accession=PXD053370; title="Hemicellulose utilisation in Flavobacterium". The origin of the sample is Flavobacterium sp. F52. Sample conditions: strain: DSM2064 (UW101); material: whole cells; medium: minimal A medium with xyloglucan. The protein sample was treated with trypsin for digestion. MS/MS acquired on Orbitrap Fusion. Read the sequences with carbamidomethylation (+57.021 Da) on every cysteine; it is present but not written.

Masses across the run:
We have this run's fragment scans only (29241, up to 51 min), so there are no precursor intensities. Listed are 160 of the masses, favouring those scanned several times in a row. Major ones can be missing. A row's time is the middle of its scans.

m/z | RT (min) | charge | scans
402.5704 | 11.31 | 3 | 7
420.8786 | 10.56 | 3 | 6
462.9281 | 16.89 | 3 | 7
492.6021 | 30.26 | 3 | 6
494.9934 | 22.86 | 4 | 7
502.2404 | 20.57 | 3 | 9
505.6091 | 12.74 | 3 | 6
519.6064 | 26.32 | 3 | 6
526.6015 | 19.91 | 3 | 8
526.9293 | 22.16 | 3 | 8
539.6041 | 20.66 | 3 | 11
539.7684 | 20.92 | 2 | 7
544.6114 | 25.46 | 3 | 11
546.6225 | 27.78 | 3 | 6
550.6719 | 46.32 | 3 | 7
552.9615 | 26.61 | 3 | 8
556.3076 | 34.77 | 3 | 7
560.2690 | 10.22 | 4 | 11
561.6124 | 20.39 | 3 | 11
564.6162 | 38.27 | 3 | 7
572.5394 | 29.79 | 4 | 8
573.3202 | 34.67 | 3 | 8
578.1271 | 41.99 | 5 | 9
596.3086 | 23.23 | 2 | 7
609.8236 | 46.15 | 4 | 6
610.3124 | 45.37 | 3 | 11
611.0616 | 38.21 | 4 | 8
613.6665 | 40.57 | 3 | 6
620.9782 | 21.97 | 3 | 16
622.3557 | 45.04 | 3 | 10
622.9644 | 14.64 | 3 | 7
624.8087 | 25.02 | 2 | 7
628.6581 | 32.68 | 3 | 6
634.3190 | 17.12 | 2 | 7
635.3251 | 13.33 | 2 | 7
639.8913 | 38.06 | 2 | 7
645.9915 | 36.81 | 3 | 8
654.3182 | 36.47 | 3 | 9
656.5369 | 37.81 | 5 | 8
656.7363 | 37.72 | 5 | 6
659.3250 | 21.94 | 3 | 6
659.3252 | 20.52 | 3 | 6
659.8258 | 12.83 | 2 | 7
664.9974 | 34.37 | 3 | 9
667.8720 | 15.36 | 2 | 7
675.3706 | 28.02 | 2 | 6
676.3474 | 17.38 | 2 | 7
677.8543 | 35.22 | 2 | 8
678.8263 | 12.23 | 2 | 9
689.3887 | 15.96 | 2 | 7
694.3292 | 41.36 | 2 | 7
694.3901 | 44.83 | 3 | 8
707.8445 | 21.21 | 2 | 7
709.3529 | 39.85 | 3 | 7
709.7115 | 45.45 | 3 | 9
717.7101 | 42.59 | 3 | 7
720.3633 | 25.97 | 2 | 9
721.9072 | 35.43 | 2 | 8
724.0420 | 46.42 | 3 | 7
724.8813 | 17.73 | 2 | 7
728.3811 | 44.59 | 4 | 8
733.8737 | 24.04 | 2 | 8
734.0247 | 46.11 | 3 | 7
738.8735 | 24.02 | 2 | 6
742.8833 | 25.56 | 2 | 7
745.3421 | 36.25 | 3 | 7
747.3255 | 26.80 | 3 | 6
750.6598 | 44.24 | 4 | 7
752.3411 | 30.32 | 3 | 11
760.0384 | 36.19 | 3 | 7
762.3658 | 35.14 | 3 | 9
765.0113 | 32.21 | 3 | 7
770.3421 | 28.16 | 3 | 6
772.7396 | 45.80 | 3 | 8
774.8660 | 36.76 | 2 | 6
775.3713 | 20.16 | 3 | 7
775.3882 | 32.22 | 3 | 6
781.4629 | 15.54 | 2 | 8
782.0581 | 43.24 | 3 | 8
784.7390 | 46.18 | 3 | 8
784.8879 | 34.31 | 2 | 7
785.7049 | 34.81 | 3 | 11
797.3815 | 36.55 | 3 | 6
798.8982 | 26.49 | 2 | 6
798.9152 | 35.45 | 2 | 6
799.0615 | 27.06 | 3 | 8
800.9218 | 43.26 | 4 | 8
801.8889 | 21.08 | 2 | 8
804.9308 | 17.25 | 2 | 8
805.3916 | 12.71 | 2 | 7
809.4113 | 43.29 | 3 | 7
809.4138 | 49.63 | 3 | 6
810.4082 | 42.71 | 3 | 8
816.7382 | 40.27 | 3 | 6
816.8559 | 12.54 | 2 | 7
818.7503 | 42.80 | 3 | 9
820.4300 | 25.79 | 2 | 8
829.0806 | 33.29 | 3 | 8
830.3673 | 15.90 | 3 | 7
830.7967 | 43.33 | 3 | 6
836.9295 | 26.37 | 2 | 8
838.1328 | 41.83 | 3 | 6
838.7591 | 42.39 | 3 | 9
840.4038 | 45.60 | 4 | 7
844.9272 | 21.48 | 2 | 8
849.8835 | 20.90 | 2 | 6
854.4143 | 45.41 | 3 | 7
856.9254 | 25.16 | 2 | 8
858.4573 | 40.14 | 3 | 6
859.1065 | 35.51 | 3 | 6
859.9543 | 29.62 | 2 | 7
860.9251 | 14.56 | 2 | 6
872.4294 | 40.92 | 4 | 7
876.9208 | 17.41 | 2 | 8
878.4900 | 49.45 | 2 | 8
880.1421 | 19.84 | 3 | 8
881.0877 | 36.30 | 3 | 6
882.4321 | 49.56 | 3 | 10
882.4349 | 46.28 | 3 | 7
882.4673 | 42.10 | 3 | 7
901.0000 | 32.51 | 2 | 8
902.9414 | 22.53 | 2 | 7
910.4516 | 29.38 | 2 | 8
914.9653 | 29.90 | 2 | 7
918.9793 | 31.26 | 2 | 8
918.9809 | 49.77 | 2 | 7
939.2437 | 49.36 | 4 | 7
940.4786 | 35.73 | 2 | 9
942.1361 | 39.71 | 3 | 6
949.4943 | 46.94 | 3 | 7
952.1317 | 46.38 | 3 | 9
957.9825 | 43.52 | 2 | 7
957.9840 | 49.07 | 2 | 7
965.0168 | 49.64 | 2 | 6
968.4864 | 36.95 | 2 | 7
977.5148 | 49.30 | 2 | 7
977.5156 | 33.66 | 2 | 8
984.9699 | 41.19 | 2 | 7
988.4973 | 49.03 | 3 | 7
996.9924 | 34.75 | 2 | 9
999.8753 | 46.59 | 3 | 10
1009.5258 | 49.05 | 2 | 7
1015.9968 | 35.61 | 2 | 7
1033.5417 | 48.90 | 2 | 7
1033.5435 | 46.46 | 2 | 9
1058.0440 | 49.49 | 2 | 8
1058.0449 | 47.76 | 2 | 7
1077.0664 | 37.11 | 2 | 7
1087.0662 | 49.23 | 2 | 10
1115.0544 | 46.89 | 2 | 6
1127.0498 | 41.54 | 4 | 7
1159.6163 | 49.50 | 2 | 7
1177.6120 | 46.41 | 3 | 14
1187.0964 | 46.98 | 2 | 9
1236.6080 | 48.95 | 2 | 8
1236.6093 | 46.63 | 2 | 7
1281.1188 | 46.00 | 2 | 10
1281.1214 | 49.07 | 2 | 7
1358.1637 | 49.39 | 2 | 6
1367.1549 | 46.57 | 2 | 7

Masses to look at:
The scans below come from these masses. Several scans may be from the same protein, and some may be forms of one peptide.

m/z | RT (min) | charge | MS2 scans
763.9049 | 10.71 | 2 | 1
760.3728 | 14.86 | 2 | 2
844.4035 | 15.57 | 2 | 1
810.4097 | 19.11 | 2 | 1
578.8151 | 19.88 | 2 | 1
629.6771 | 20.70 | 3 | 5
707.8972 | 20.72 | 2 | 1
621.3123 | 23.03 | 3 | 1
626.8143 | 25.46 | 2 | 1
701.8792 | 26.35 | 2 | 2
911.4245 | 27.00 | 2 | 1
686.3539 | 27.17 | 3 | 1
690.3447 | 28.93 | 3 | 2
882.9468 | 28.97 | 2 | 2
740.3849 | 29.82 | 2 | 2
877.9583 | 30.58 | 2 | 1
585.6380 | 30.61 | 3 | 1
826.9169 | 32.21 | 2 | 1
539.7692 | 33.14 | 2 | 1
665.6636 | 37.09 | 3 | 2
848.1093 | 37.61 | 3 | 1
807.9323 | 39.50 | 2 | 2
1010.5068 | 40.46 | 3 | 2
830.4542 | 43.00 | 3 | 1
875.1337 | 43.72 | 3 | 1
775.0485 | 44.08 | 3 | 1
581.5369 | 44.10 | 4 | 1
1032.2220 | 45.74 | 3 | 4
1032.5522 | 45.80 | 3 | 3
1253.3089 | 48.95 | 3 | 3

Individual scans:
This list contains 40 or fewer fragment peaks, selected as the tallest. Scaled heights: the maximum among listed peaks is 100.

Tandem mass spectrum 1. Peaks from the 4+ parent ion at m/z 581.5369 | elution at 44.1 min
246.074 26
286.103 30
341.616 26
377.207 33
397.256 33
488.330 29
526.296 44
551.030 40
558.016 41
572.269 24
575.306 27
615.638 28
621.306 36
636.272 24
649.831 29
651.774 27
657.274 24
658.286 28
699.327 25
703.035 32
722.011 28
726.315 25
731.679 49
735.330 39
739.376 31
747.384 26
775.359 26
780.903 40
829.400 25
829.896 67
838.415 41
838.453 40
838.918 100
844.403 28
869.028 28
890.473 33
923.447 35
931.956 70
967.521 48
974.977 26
Possible peptides:
1. LNFSWDEVHDIAEQLEHIK (90%)
Protein: Transcriptional regulator MntR (NU08_2909, A0A444VWU2, Flavobacterium anhuiense)
Peak identities:
397.26: y3
526.30: y4
621.31: y15+++
780.90: y13++
829.40: y14-H2O++
829.90: y14-NH3++
838.42: y14++
967.52: y8
974.98: y16++

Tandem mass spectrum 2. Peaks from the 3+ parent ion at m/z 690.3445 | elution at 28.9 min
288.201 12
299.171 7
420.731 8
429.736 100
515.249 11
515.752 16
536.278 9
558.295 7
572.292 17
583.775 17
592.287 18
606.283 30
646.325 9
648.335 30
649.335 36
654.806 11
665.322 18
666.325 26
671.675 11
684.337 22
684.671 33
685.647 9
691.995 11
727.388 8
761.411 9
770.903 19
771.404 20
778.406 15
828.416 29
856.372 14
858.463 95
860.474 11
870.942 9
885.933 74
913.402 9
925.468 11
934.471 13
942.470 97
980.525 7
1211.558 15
Possible peptides:
1. GQLDDSRPGN[+0.9840]GIPLSGTDLR (90%)
Peak identities:
288.20: y2
299.17: b3
420.73: y8-H2O++
429.74: y8++
606.28: b12++
649.34: y13++
654.81: b13++
684.34: p-H2O+++
684.67: p-NH3+++
727.39: y14++
761.41: y7
770.90: y15++
771.40: y15++ 13C
828.42: y16++
858.46: y8
885.93: y17++
942.47: y18++
1211.56: b12

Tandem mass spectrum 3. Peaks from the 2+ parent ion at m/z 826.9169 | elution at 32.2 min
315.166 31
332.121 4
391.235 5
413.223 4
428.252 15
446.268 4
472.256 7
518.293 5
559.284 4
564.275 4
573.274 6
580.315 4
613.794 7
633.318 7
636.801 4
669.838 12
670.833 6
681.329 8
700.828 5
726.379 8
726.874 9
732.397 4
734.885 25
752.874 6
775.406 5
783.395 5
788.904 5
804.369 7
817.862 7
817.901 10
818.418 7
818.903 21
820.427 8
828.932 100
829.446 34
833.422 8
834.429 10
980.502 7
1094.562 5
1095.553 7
Possible peptides:
1. SNLLMNFTVDKENK (99%)
Protein: Activator of Hsp90 ATPase 1 family protein (NU08_4517, A0A444VS62, Flavobacterium anhuiense)
Peak identities:
315.17: b3
428.25: b4
472.26: int(NLLM)
518.29: y4
559.28: b5
633.32: y5
669.84: y11++
726.38: y12++
726.87: y12++ 13C
732.40: y6
783.40: y13++
817.90: p-H2O++
818.42: p-NH3++
833.42: y7
980.50: y8
1094.56: y9

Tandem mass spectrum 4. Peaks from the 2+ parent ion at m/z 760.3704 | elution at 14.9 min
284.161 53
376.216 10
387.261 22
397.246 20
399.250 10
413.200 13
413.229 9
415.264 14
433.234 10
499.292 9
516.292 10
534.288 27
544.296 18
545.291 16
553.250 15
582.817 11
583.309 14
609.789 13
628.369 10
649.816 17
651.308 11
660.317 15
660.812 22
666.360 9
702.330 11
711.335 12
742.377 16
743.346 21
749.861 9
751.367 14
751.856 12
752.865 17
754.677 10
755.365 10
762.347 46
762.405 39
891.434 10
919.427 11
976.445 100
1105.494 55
Possible peptides:
1. VTTIEGCPQTGGTAK (99%)
Peak identities:
284.16: b3-H2O
376.22: y4
397.25: b4-H2O
433.23: y5
534.29: y6
544.30: b5
553.25: y11++
583.31: b6-H2O
609.79: y12++
651.31: y13-H2O++
660.32: y13++
702.33: y14-NH3++
742.38: y8-NH3
743.35: b7-H2O
751.37: p-H2O++
751.86: p-NH3++
919.43: y9
976.45: y10
1105.49: y11

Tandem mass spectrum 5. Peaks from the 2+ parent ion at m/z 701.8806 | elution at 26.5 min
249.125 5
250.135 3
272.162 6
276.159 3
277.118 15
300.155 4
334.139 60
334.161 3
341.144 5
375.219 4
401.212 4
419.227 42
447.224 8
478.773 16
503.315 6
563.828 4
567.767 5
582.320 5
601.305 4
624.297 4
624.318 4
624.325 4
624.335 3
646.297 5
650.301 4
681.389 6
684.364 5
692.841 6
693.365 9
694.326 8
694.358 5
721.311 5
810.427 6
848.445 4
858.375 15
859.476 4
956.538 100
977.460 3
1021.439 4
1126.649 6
Possible peptides:
1. FEGIPENIKVEK (99%)
Peak identities:
249.13: a2
276.16: y2
277.12: b2
300.16: int(EGI)
334.14: b3
341.14: int(PEN)
375.22: y3
419.23: a4
447.22: b4
478.77: y8++
503.32: y4
563.83: y10++
582.32: int(PENIK)
681.39: int(PENIKV)
693.37: p-NH3++
859.48: y7
956.54: y8
1126.65: y10

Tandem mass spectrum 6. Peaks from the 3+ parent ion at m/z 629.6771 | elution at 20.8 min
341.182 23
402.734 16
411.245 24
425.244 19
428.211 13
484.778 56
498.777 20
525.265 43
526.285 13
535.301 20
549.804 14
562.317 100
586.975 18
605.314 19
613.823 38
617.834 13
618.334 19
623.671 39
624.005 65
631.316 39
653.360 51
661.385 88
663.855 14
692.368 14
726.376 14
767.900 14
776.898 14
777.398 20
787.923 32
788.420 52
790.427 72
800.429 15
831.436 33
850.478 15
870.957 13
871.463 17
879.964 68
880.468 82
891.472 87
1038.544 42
Possible peptides:
1. KPSPDKPVFTEVGSTVAK (99%)
Peak identities:
341.18: int(PDK)
425.24: b8++
428.21: int(SPDK)
498.78: b9++
525.27: b5
562.32: y6
586.98: y17+++
605.31: b11-NH3++
613.82: b11++
617.83: y12++
618.33: y12++ 13C
623.67: p-H2O+++
624.01: p-NH3+++
653.36: b6
661.39: y7
726.38: b14-H2O++
776.90: b15-H2O++
777.40: b15-NH3++
787.92: y15++
788.42: y15++ 13C
790.43: y8
831.44: y16++
870.96: b17++
871.46: b17++ 13C
879.96: y17++
880.47: y17++ 13C
891.47: y9
1038.54: y10

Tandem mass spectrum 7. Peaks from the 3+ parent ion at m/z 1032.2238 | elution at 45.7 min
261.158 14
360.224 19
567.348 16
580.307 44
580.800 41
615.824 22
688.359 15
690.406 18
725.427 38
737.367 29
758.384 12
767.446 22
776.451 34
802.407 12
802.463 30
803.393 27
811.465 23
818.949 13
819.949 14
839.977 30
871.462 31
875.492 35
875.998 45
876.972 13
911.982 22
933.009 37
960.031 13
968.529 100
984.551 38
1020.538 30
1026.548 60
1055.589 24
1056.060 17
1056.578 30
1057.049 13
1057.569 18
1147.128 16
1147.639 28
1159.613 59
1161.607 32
Possible peptides:
1. TNKDWLILAPILATAGADAPFINGGDVVNK (90%)
Peak identities:
261.16: y2
360.22: y3
567.35: int(PILATA)
580.31: y11++
615.82: y12++
688.36: y7
725.43: b13++
737.37: y15++
758.38: b6
767.45: b14-NH3++
802.41: y8
802.46: b15-H2O++
811.47: b15++
839.98: b16++
871.46: b7
875.49: b17++
876.00: b17++ 13C
933.01: b18++
960.03: b19-NH3++
968.53: b19++
984.55: b8
1020.54: y21++
1026.55: p-NH3+++
1055.59: b9
1056.06: y22++
1147.13: b22++
1147.64: b22++ 13C
1159.61: y11

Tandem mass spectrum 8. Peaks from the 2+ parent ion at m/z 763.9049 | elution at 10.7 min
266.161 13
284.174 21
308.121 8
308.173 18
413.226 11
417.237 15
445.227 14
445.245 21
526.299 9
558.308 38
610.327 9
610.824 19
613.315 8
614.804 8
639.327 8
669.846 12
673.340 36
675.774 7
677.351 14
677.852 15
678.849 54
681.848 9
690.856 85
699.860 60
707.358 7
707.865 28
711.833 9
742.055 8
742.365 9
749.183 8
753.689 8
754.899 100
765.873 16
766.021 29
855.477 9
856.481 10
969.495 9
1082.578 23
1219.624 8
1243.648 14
Possible peptides:
1. IGHHIDKAEIEHK (99%)
Peak identities:
266.16: y2-H2O
284.17: y2
308.17: b3
417.24: a4
445.23: b4
526.30: y4
558.31: b5
610.33: y10++
613.32: b11-H2O++
669.85: y11-H2O++
673.34: b6
678.85: y11++
681.85: b12-H2O++
690.86: b12++
707.36: y12++
754.90: p-H2O++
969.50: y8
1082.58: y9
1219.62: y10
1243.65: b11

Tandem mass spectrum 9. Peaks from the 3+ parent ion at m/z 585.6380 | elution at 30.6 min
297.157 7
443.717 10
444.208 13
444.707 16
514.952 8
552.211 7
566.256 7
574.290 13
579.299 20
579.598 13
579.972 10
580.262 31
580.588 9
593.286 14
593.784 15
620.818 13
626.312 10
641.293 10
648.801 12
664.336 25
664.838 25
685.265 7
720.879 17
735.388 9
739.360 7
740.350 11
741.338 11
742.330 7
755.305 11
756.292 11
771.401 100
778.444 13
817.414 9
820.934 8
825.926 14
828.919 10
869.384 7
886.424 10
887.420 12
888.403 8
Possible peptides:
1. NVTLSWEFPKDYKK (90%)
Peak identities:
297.16: b3-H2O
620.82: y9++
664.34: y10++
664.84: y10++ 13C
720.88: y11++
771.40: y12++
778.44: y6
820.93: y13++

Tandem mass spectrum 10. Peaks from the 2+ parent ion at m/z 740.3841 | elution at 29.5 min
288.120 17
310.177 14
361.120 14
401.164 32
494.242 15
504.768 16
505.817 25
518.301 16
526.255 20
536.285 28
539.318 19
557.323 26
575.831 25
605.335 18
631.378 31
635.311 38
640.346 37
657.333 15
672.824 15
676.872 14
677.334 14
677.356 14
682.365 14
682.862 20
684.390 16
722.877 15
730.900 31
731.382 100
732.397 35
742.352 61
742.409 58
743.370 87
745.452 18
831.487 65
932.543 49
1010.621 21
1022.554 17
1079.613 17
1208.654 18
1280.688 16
Possible peptides:
1. EAAEFTSLLENKK (99%)
Peak identities:
401.16: b4
518.30: y4
631.38: y5
640.35: y11++
731.38: p-H2O++
831.49: y7
932.54: y8
1079.61: y9
1208.65: y10

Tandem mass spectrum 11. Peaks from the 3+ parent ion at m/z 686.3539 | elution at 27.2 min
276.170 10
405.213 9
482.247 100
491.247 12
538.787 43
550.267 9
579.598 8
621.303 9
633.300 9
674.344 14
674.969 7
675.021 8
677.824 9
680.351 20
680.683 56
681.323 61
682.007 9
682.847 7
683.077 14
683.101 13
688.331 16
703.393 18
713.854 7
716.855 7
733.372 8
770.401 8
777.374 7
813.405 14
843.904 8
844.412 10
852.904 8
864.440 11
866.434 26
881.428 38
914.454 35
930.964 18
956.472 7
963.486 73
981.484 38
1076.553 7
Possible peptides:
1. KTTTSLAYDIPGKFEETR (99%)
Peak identities:
276.17: y2
405.21: y3
482.25: y8++
491.25: b9++
538.79: y9++
677.82: y11++
680.35: p-H2O+++
680.68: p-NH3+++
681.32: y5
688.33: int(PGKFEE)
703.39: b7
813.41: y14++
866.43: y7
914.45: y16++
956.47: y17-NH3++
963.49: y8
981.48: b9
1076.55: y9

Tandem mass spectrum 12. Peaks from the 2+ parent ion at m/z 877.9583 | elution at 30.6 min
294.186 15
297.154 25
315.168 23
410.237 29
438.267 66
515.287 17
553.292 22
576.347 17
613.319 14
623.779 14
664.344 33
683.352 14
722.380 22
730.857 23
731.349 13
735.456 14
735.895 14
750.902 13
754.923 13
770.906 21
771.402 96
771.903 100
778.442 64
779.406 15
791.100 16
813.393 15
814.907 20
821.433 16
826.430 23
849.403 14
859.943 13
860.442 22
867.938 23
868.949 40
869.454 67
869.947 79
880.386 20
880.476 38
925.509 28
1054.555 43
Same neutral mass as scan 9, at another charge and at about the same time. Recurring here: scan 9's y6, y10++ and y12++.
Possible peptides:
1. NVTLSWEFPKDYKK (99%)
Peak identities:
297.15: b3-H2O
315.17: b3
410.24: b4-H2O
438.27: y3
515.29: b5
553.29: y4
664.34: y10++
683.35: b6-H2O
771.40: y12++
771.90: y12++ 13C
778.44: y6
813.39: b7-NH3
868.95: p-H2O++
869.45: p-NH3++
925.51: y7
1054.56: y8

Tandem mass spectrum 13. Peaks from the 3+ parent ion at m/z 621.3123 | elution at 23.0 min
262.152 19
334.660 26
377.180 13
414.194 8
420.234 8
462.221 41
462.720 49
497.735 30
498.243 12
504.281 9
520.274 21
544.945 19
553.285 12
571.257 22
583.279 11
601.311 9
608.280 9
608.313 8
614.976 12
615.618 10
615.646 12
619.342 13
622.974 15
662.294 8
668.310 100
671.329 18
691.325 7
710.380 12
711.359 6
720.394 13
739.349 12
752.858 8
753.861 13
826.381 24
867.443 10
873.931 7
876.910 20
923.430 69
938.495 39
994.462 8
Possible peptides: unidentified
Part of the spectrum fits: IDKYVTFAPSAPGHDSR (3+, m/z 620.98): y2 262.15, y3 377.18, b4 520.27, y5 571.26, b5 619.34, y6 668.31, b6 720.39, y7 739.35, y8 826.38, y9 923.43, b8 938.50

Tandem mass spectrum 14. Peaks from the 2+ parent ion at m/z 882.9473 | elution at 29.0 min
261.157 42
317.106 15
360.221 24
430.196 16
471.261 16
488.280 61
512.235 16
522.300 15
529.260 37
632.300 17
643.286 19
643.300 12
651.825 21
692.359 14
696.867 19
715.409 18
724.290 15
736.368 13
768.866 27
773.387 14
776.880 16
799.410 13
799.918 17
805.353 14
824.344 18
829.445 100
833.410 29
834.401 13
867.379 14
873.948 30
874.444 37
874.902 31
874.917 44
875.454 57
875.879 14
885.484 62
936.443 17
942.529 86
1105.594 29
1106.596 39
Possible peptides:
1. VLSNDMYINQVQVNK (99%)
Peak identities:
261.16: y2
317.11: int(SND)
360.22: y3
471.26: y4-NH3
488.28: y4
512.24: b5-NH3
529.26: b5
715.41: y6
776.88: y13++
805.35: b7-H2O
829.45: y7
833.41: y14++
873.95: p-H2O++
874.44: p-NH3++
936.44: b8
942.53: y8
1105.59: y9
1106.60: y9 13C

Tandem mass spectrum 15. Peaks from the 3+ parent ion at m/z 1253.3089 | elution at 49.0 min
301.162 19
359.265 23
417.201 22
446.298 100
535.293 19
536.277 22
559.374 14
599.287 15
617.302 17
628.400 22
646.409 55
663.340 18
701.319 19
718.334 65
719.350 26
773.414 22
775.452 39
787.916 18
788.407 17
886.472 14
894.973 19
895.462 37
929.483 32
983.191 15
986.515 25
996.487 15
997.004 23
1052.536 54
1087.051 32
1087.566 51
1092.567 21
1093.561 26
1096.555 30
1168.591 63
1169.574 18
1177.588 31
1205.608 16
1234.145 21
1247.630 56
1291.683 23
Possible peptides:
1. GVGSTAGSTPLYVVDGILTSDISYLSNSDIESISVLK (60%)
2. none of these (40%)
Peak identities:
359.27: y3
446.30: y4
559.37: y5
599.29: b8-H2O
628.40: y6-H2O
646.41: y6
718.33: b9
775.45: y7
1092.57: y20++
1247.63: p-NH3+++
1291.68: y12

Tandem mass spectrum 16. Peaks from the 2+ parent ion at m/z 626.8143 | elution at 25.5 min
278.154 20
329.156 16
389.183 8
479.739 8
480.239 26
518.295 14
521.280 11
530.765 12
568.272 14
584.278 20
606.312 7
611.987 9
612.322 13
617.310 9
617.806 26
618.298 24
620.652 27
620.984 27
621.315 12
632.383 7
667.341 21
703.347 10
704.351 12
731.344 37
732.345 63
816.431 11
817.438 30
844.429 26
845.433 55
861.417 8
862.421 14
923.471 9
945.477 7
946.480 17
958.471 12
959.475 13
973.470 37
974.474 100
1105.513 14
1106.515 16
Possible peptides: no confident match
Part of the spectrum fits: RGDGPTFLEMK (2+, m/z 625.81): y2 278.15, b3 329.16, b6 584.28, b7 731.34, b8 844.43, b9 973.47

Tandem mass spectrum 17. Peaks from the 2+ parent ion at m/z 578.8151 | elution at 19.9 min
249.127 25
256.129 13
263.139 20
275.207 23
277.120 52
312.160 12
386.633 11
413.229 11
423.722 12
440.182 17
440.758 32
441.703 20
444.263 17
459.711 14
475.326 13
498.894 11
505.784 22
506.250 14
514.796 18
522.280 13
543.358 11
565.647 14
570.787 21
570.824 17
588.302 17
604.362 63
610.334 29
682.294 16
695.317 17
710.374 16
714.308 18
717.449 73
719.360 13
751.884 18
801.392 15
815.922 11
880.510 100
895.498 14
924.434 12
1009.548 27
Possible peptides:
1. FEYIETVKK (99%)
Peak identities:
249.13: a2
275.21: y2
277.12: b2
440.18: b3
440.76: y7++
475.33: y4
604.36: y5
717.45: y6
880.51: y7
1009.55: y8

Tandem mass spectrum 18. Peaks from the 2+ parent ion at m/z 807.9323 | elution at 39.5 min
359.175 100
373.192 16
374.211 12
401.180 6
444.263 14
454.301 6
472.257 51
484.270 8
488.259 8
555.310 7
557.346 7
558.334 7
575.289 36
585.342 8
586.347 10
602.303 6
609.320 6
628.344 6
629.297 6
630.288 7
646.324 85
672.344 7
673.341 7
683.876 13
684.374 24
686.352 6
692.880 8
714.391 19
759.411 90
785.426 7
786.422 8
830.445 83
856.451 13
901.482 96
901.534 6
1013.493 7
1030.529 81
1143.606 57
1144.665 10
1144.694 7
Possible peptides:
1. VMQIIEAAIASNAQR (99%)
Peak identities:
359.18: b3
373.19: int(MQI)
374.21: y3
401.18: int(SNAQ)
444.26: a4
472.26: b4
488.26: y4
557.35: a5
575.29: y5
585.34: b5
629.30: y6-NH3
646.32: y6
683.88: y13-H2O++
684.37: y13-NH3++
692.88: y13++
714.39: b6
759.41: y7
785.43: b7
830.45: y8
856.45: b8
901.48: y9
1013.49: y10-NH3
1030.53: y10
1143.61: y11

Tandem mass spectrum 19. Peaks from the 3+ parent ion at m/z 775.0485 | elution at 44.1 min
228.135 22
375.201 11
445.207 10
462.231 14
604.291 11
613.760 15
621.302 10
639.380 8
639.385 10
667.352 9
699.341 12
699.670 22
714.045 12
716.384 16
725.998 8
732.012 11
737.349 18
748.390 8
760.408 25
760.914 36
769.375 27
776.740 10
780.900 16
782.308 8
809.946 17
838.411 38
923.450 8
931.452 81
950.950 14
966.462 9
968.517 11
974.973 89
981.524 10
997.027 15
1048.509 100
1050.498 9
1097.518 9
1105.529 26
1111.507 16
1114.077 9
The same neutral mass as scan 1, at another charge and at about the same time. The peaks in common include that scan's y13++, y14++ and y16++.
Possible peptides:
1. LNFSWDEVHDIAEQLEHIK (90%)
Protein: Transcriptional regulator MntR (NU08_2909, A0A444VWU2, Flavobacterium anhuiense)
Peak identities:
228.14: b2
375.20: b3
445.21: b4-NH3
462.23: b4
613.76: b10-NH3++
639.38: y5
699.34: y17+++
699.67: y17+++ 13C
716.38: y12++
737.35: y18+++
769.38: p-NH3+++
780.90: y13++
838.41: y14++
931.45: y15++
966.46: y16-NH3++
974.97: y16++
1048.51: y17++
1105.53: y18++

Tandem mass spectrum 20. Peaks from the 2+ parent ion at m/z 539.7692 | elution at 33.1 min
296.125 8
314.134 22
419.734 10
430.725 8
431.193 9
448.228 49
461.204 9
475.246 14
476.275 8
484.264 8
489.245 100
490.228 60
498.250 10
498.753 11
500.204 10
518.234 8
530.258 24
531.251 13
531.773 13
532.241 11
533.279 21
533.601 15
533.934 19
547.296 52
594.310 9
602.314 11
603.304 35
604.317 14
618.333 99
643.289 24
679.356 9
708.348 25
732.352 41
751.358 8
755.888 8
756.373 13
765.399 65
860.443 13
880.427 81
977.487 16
Possible peptides:
1. TPDFAVWSR (99%)
Protein: Thioredoxin family protein (NU08_1027, A0A444W2Z2, Flavobacterium anhuiense)
Peak identities:
296.13: b3-H2O
314.13: b3
431.19: int(PDFA)
448.23: y3
461.20: b4
489.25: y8++
530.26: int(PDFAV)
531.25: p-NH3++
532.24: b5
547.30: y4
618.33: y5
765.40: y6
880.43: y7
977.49: y8

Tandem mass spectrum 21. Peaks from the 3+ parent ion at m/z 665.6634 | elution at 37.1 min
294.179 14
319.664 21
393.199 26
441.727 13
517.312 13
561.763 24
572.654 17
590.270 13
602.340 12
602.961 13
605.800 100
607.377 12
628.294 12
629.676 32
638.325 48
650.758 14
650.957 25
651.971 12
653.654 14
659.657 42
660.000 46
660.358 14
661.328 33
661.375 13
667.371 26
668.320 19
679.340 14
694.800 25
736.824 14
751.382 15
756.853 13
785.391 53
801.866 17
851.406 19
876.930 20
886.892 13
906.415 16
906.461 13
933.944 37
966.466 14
Possible peptides:
1. KGVSEHFPFDEDTLVFK (99%)
Protein: DUF419 domain containing protein (NU08_0973, A0A444W2V0, Flavobacterium anhuiense)
Peak identities:
294.18: y2
319.66: b6++
393.20: b7++
441.73: b8++
605.80: y10++
607.38: y5
628.29: b11-H2O++
638.33: b6
659.66: p-H2O+++
679.34: y11++
694.80: b12++
736.82: b13-NH3++
785.39: b7
801.87: b14++
851.41: b15++
933.94: y16++
966.47: y8

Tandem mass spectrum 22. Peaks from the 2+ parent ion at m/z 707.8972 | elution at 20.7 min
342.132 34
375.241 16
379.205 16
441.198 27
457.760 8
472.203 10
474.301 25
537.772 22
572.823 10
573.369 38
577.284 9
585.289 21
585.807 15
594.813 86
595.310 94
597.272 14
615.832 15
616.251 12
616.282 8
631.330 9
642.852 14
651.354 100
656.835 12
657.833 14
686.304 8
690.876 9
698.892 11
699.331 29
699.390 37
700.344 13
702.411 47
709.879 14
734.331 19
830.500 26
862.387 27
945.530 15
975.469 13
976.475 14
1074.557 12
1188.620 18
Possible peptides:
1. ILNEDKEVVLSR (99%)
Peak identities:
472.20: int(LNED)
474.30: y4
573.37: y5
585.29: b5
585.81: y10-H2O++
594.81: y10++
595.31: y10++ 13C
651.35: y11++
698.89: p-H2O++
699.39: p-NH3++
702.41: y6
830.50: y7
945.53: y8
1188.62: y10

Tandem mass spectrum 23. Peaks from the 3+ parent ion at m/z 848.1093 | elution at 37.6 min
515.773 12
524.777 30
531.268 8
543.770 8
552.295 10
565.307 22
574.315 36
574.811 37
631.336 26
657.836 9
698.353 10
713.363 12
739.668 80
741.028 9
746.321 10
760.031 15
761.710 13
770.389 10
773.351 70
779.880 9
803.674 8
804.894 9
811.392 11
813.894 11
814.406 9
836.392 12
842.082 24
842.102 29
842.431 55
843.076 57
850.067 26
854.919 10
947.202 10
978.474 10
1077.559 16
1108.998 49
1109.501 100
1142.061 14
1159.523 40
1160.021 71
Possible peptides:
1. RIGEVPGTHTVNYDSVIDSIEIK (90%)
Peak identities:
515.77: b10-H2O++
524.78: b10++
565.31: b11-H2O++
574.32: b11++
574.81: b11++ 13C
631.34: b12++
698.35: y12++
770.39: b14++
804.89: b15-H2O++
813.89: b15++
842.10: p-H2O+++
842.43: p-NH3+++
854.92: b16-NH3++
1077.56: b20++
1142.06: b21++

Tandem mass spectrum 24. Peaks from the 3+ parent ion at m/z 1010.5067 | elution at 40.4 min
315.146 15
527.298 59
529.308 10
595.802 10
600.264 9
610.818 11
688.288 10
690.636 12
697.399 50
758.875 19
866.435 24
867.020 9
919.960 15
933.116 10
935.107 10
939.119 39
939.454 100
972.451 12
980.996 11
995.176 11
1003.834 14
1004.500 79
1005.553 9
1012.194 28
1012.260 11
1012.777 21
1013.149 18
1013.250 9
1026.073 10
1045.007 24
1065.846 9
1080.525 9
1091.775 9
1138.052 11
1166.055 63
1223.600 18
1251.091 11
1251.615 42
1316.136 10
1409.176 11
Possible peptides: not identified

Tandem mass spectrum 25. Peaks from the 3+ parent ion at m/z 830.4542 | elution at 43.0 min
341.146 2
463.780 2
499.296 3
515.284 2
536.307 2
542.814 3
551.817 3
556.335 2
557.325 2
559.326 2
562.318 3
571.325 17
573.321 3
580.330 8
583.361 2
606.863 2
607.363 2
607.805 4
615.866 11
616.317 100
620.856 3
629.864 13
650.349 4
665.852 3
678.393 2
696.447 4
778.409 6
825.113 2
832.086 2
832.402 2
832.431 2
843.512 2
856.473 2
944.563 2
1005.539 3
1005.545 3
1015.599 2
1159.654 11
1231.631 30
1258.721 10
Possible peptides:
1. KPMLILFTASGVPENLQNEIFK (99%)
Protein: Thioredoxin family protein (NU08_1027, A0A444W2Z2, Flavobacterium anhuiense)
Peak identities:
341.15: int(PEN)
463.78: b8-H2O++
499.30: b9-H2O++
536.31: y4
542.81: b10-H2O++
551.82: b10++
571.33: b11-H2O++
580.33: b11++
583.36: b5
607.81: y10-NH3++
616.32: y10++
620.86: b12-H2O++
629.86: b12++
650.35: y5
665.85: y11++
678.39: b13++
696.45: b6
778.41: y6
843.51: b7
856.47: b16++
944.56: b8
1005.54: y8
1015.60: b9
1159.65: b11
1231.63: y10
1258.72: b12

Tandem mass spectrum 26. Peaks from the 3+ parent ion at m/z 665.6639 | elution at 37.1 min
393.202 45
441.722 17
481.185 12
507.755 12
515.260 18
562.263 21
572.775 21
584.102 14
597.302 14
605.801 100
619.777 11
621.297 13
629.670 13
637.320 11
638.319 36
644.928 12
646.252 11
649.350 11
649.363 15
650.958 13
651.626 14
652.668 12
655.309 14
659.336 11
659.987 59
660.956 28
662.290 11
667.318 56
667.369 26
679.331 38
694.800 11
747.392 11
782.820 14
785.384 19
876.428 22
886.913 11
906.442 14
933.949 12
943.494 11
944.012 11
The same precursor as scan 21 and at about the same time. Shared peaks include that scan's b6, b7, b7++, b8++, b12++, y10++, y11++ and y16++.
Possible peptides:
1. KGVSEHFPFDEDTLVFK (90%)
Protein: DUF419 domain containing protein (NU08_0973, A0A444W2V0, Flavobacterium anhuiense)
Peak identities:
393.20: b7++
441.72: b8++
515.26: b9++
572.78: b10++
597.30: y10-NH3++
605.80: y10++
621.30: b6-NH3
638.32: b6
659.99: p-NH3+++
679.33: y11++
694.80: b12++
785.38: b7
933.95: y16++

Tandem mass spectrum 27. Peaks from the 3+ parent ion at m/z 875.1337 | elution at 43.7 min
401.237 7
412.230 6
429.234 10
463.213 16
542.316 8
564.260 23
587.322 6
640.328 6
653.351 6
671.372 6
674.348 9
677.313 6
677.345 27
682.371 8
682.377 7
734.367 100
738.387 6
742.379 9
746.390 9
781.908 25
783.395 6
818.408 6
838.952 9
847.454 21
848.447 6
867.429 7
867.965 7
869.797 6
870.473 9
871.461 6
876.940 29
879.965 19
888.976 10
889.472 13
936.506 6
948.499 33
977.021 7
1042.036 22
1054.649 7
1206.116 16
Possible peptides:
1. VISEIEFAKPFTEALTIGITGSN[+0.9840]GK (90%)
Peak identities:
401.24: a4
429.23: b4
463.21: y5
542.32: b5
564.26: y6
653.35: b6-H2O
677.35: y7
734.37: y8
746.39: b13++
781.91: b14++
847.45: y9
867.97: y17++
871.46: b8-H2O
879.97: b16-H2O++
888.98: b16++
889.47: b8
936.51: b17-H2O++
948.50: y10
977.02: y19++
1206.12: y23++

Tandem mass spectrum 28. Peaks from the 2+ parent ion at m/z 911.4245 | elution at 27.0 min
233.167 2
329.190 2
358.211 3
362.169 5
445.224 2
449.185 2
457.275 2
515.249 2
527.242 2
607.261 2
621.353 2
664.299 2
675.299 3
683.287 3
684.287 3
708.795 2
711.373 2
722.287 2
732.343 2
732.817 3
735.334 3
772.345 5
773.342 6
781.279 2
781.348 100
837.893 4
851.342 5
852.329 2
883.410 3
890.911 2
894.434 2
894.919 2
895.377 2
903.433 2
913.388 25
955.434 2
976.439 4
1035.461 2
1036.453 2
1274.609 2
Possible peptides:
1. FIPVSNEALEDCHYK (99%)
Protein: GH3 auxin-responsive promoter (NU08_4068, A0A444VTJ4, Flavobacterium anhuiense)
Peak identities:
233.17: a2
358.21: b3
457.28: b4
527.24: int(PVSNE)
607.26: y4
683.29: y11++
722.29: y5
732.82: y12++
772.35: y13-H2O++
781.35: y13++
837.89: y14++
851.34: y6
1035.46: y8

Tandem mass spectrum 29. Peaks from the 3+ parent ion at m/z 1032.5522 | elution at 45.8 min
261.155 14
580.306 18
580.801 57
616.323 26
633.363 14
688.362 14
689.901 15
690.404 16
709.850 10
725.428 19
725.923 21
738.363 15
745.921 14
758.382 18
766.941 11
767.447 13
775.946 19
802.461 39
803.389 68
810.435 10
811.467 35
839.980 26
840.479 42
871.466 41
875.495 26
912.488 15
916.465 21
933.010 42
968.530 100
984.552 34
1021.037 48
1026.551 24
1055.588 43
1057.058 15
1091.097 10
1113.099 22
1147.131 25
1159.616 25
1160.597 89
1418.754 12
Relative to scan 7, this peptide measures about 0.99 Da heavier. Recurring here: that scan's b15++, b16++, b17++, b18++, b19++, b22++, y2 and y7. Moved by the same mass, divided by the ion's charge: that scan's y8 to 803.39, y11 to 1160.60, y11++ to 580.80, y12++ to 616.32, y21++ to 1021.04.
Possible peptides:
1. TNKDWLILAPILATAGADAPFIN[+0.9840]GGDVVNK (99%)
Peak identities:
261.16: y2
580.80: y11++
616.32: y12++
633.36: b11++
688.36: y7
689.90: b12++
690.40: b12++ 13C
725.43: b13++
725.92: b13++ 13C
758.38: b6
766.94: b14-H2O++
767.45: b14-H2O++ 13C
775.95: b14++
802.46: b15-H2O++
803.39: y8
811.47: b15++
839.98: b16++
840.48: b16++ 13C
871.47: b7
875.50: b17++
916.47: y9
933.01: b18++
968.53: b19++
984.55: b8
1021.04: y21++
1026.55: p-H2O+++
1055.59: b9
1113.10: y23++
1147.13: b22++
1160.60: y11

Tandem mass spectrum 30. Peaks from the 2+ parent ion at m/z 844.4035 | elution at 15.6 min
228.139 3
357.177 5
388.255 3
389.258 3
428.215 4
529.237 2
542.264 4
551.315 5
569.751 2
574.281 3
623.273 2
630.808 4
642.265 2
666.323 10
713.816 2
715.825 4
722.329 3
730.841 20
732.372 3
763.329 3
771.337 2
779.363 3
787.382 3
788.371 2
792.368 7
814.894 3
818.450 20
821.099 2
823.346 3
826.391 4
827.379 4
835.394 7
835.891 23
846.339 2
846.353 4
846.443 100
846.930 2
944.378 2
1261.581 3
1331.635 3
Possible peptides:
1. NIEANQTNHDYLQK (99%)
Peak identities:
228.14: b2
357.18: b3
388.26: y3
428.22: b4
529.24: int(HDYL)
542.26: b5
551.32: y4
630.81: y10++
642.27: b11-NH3++
666.32: y11++
722.33: y12-NH3++
730.84: y12++
787.38: y13++
835.39: p-H2O++
835.89: p-NH3++
1331.64: y11

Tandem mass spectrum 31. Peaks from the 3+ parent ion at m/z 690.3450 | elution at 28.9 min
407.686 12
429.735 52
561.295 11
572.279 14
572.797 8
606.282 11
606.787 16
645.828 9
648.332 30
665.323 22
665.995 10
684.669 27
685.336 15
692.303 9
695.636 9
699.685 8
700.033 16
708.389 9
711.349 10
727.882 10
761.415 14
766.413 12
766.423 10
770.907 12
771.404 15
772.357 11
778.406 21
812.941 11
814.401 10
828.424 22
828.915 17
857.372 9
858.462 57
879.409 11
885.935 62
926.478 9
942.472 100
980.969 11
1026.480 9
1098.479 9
The same precursor as scan 2 and at about the same time. The peaks in common include that scan's b12++, y7, y8, y8++, y15++, y16++, y17++ and y18++.
Possible peptides:
1. GQLDDSRPGN[+0.9840]GIPLSGTDLR (95%)
Peak identities:
429.74: y8++
561.30: y5
606.28: b12++
606.79: b12++ 13C
648.33: y6
684.67: p-NH3+++
711.35: b14++
761.42: y7
770.91: y15++
771.40: y15++ 13C
772.36: b7
828.42: y16++
858.46: y8
885.94: y17++
942.47: y18++
1098.48: b11

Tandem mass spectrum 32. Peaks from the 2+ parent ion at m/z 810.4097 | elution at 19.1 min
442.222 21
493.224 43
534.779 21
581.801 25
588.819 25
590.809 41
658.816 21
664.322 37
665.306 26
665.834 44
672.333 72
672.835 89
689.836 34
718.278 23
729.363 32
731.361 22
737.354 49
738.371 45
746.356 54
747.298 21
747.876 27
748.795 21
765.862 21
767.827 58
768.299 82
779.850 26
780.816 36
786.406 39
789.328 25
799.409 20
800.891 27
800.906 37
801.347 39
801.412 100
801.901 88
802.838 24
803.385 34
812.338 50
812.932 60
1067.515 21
Possible peptides:
1. YLYLSGHGPVRDDK (90%)
Peak identities:
581.80: y11-H2O++
590.81: y11++
672.33: y12++
672.84: y12++ 13C
737.35: b13++
786.41: y7
801.90: p-NH3++
1067.52: y10

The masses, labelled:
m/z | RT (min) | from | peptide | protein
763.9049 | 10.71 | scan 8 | IGHHIDKAEIEHK | -
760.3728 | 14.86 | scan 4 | VTTIEGCPQTGGTAK | -
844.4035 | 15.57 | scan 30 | NIEANQTNHDYLQK | -
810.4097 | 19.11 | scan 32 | YLYLSGHGPVRDDK | -
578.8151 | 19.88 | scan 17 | FEYIETVKK | -
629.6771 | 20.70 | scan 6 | KPSPDKPVFTEVGSTVAK | -
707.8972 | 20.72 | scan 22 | ILNEDKEVVLSR | -
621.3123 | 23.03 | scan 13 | no label | -
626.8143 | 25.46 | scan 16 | no label | -
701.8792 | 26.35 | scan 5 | FEGIPENIKVEK | -
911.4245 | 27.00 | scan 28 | FIPVSNEALEDCHYK | GH3 auxin-responsive promoter (A0A444VTJ4)
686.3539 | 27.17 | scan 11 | KTTTSLAYDIPGKFEETR | -
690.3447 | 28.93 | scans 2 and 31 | GQLDDSRPGN[+0.9840]GIPLSGTDLR | -
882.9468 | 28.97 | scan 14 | VLSNDMYINQVQVNK | -
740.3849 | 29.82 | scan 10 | EAAEFTSLLENKK | -
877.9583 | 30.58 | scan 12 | NVTLSWEFPKDYKK | -
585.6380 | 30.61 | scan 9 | NVTLSWEFPKDYKK | -
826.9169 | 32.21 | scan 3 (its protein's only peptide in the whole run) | SNLLMNFTVDKENK | Activator of Hsp90 ATPase 1 family protein (A0A444VS62) (rests on one peptide)
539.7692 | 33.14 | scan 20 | TPDFAVWSR | Thioredoxin family protein (A0A444W2Z2)
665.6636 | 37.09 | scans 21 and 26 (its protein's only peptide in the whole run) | KGVSEHFPFDEDTLVFK | DUF419 domain containing protein (A0A444W2V0) (rests on one peptide)
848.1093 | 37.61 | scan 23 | RIGEVPGTHTVNYDSVIDSIEIK | -
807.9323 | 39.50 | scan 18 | VMQIIEAAIASNAQR | -
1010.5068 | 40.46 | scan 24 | no label | -
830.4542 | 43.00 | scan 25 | KPMLILFTASGVPENLQNEIFK | Thioredoxin family protein (A0A444W2Z2)
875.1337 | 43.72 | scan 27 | VISEIEFAKPFTEALTIGITGSN[+0.9840]GK | -
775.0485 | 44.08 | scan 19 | LNFSWDEVHDIAEQLEHIK | Transcriptional regulator MntR (A0A444VWU2)
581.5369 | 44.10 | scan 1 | LNFSWDEVHDIAEQLEHIK | Transcriptional regulator MntR (A0A444VWU2)
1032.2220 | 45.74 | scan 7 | TNKDWLILAPILATAGADAPFINGGDVVNK | -
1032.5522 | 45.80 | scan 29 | TNKDWLILAPILATAGADAPFIN[+0.9840]GGDVVNK | -
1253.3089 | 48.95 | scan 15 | GVGSTAGSTPLYVVDGILTSDISYLSNSDIESISVLK (uncertain) | -

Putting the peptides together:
- Scans 20 and 25: 2 peptides of Thioredoxin family protein (NU08_1027, A0A444W2Z2, Flavobacterium anhuiense). These scans cover residues 40-70 of its 150 residues.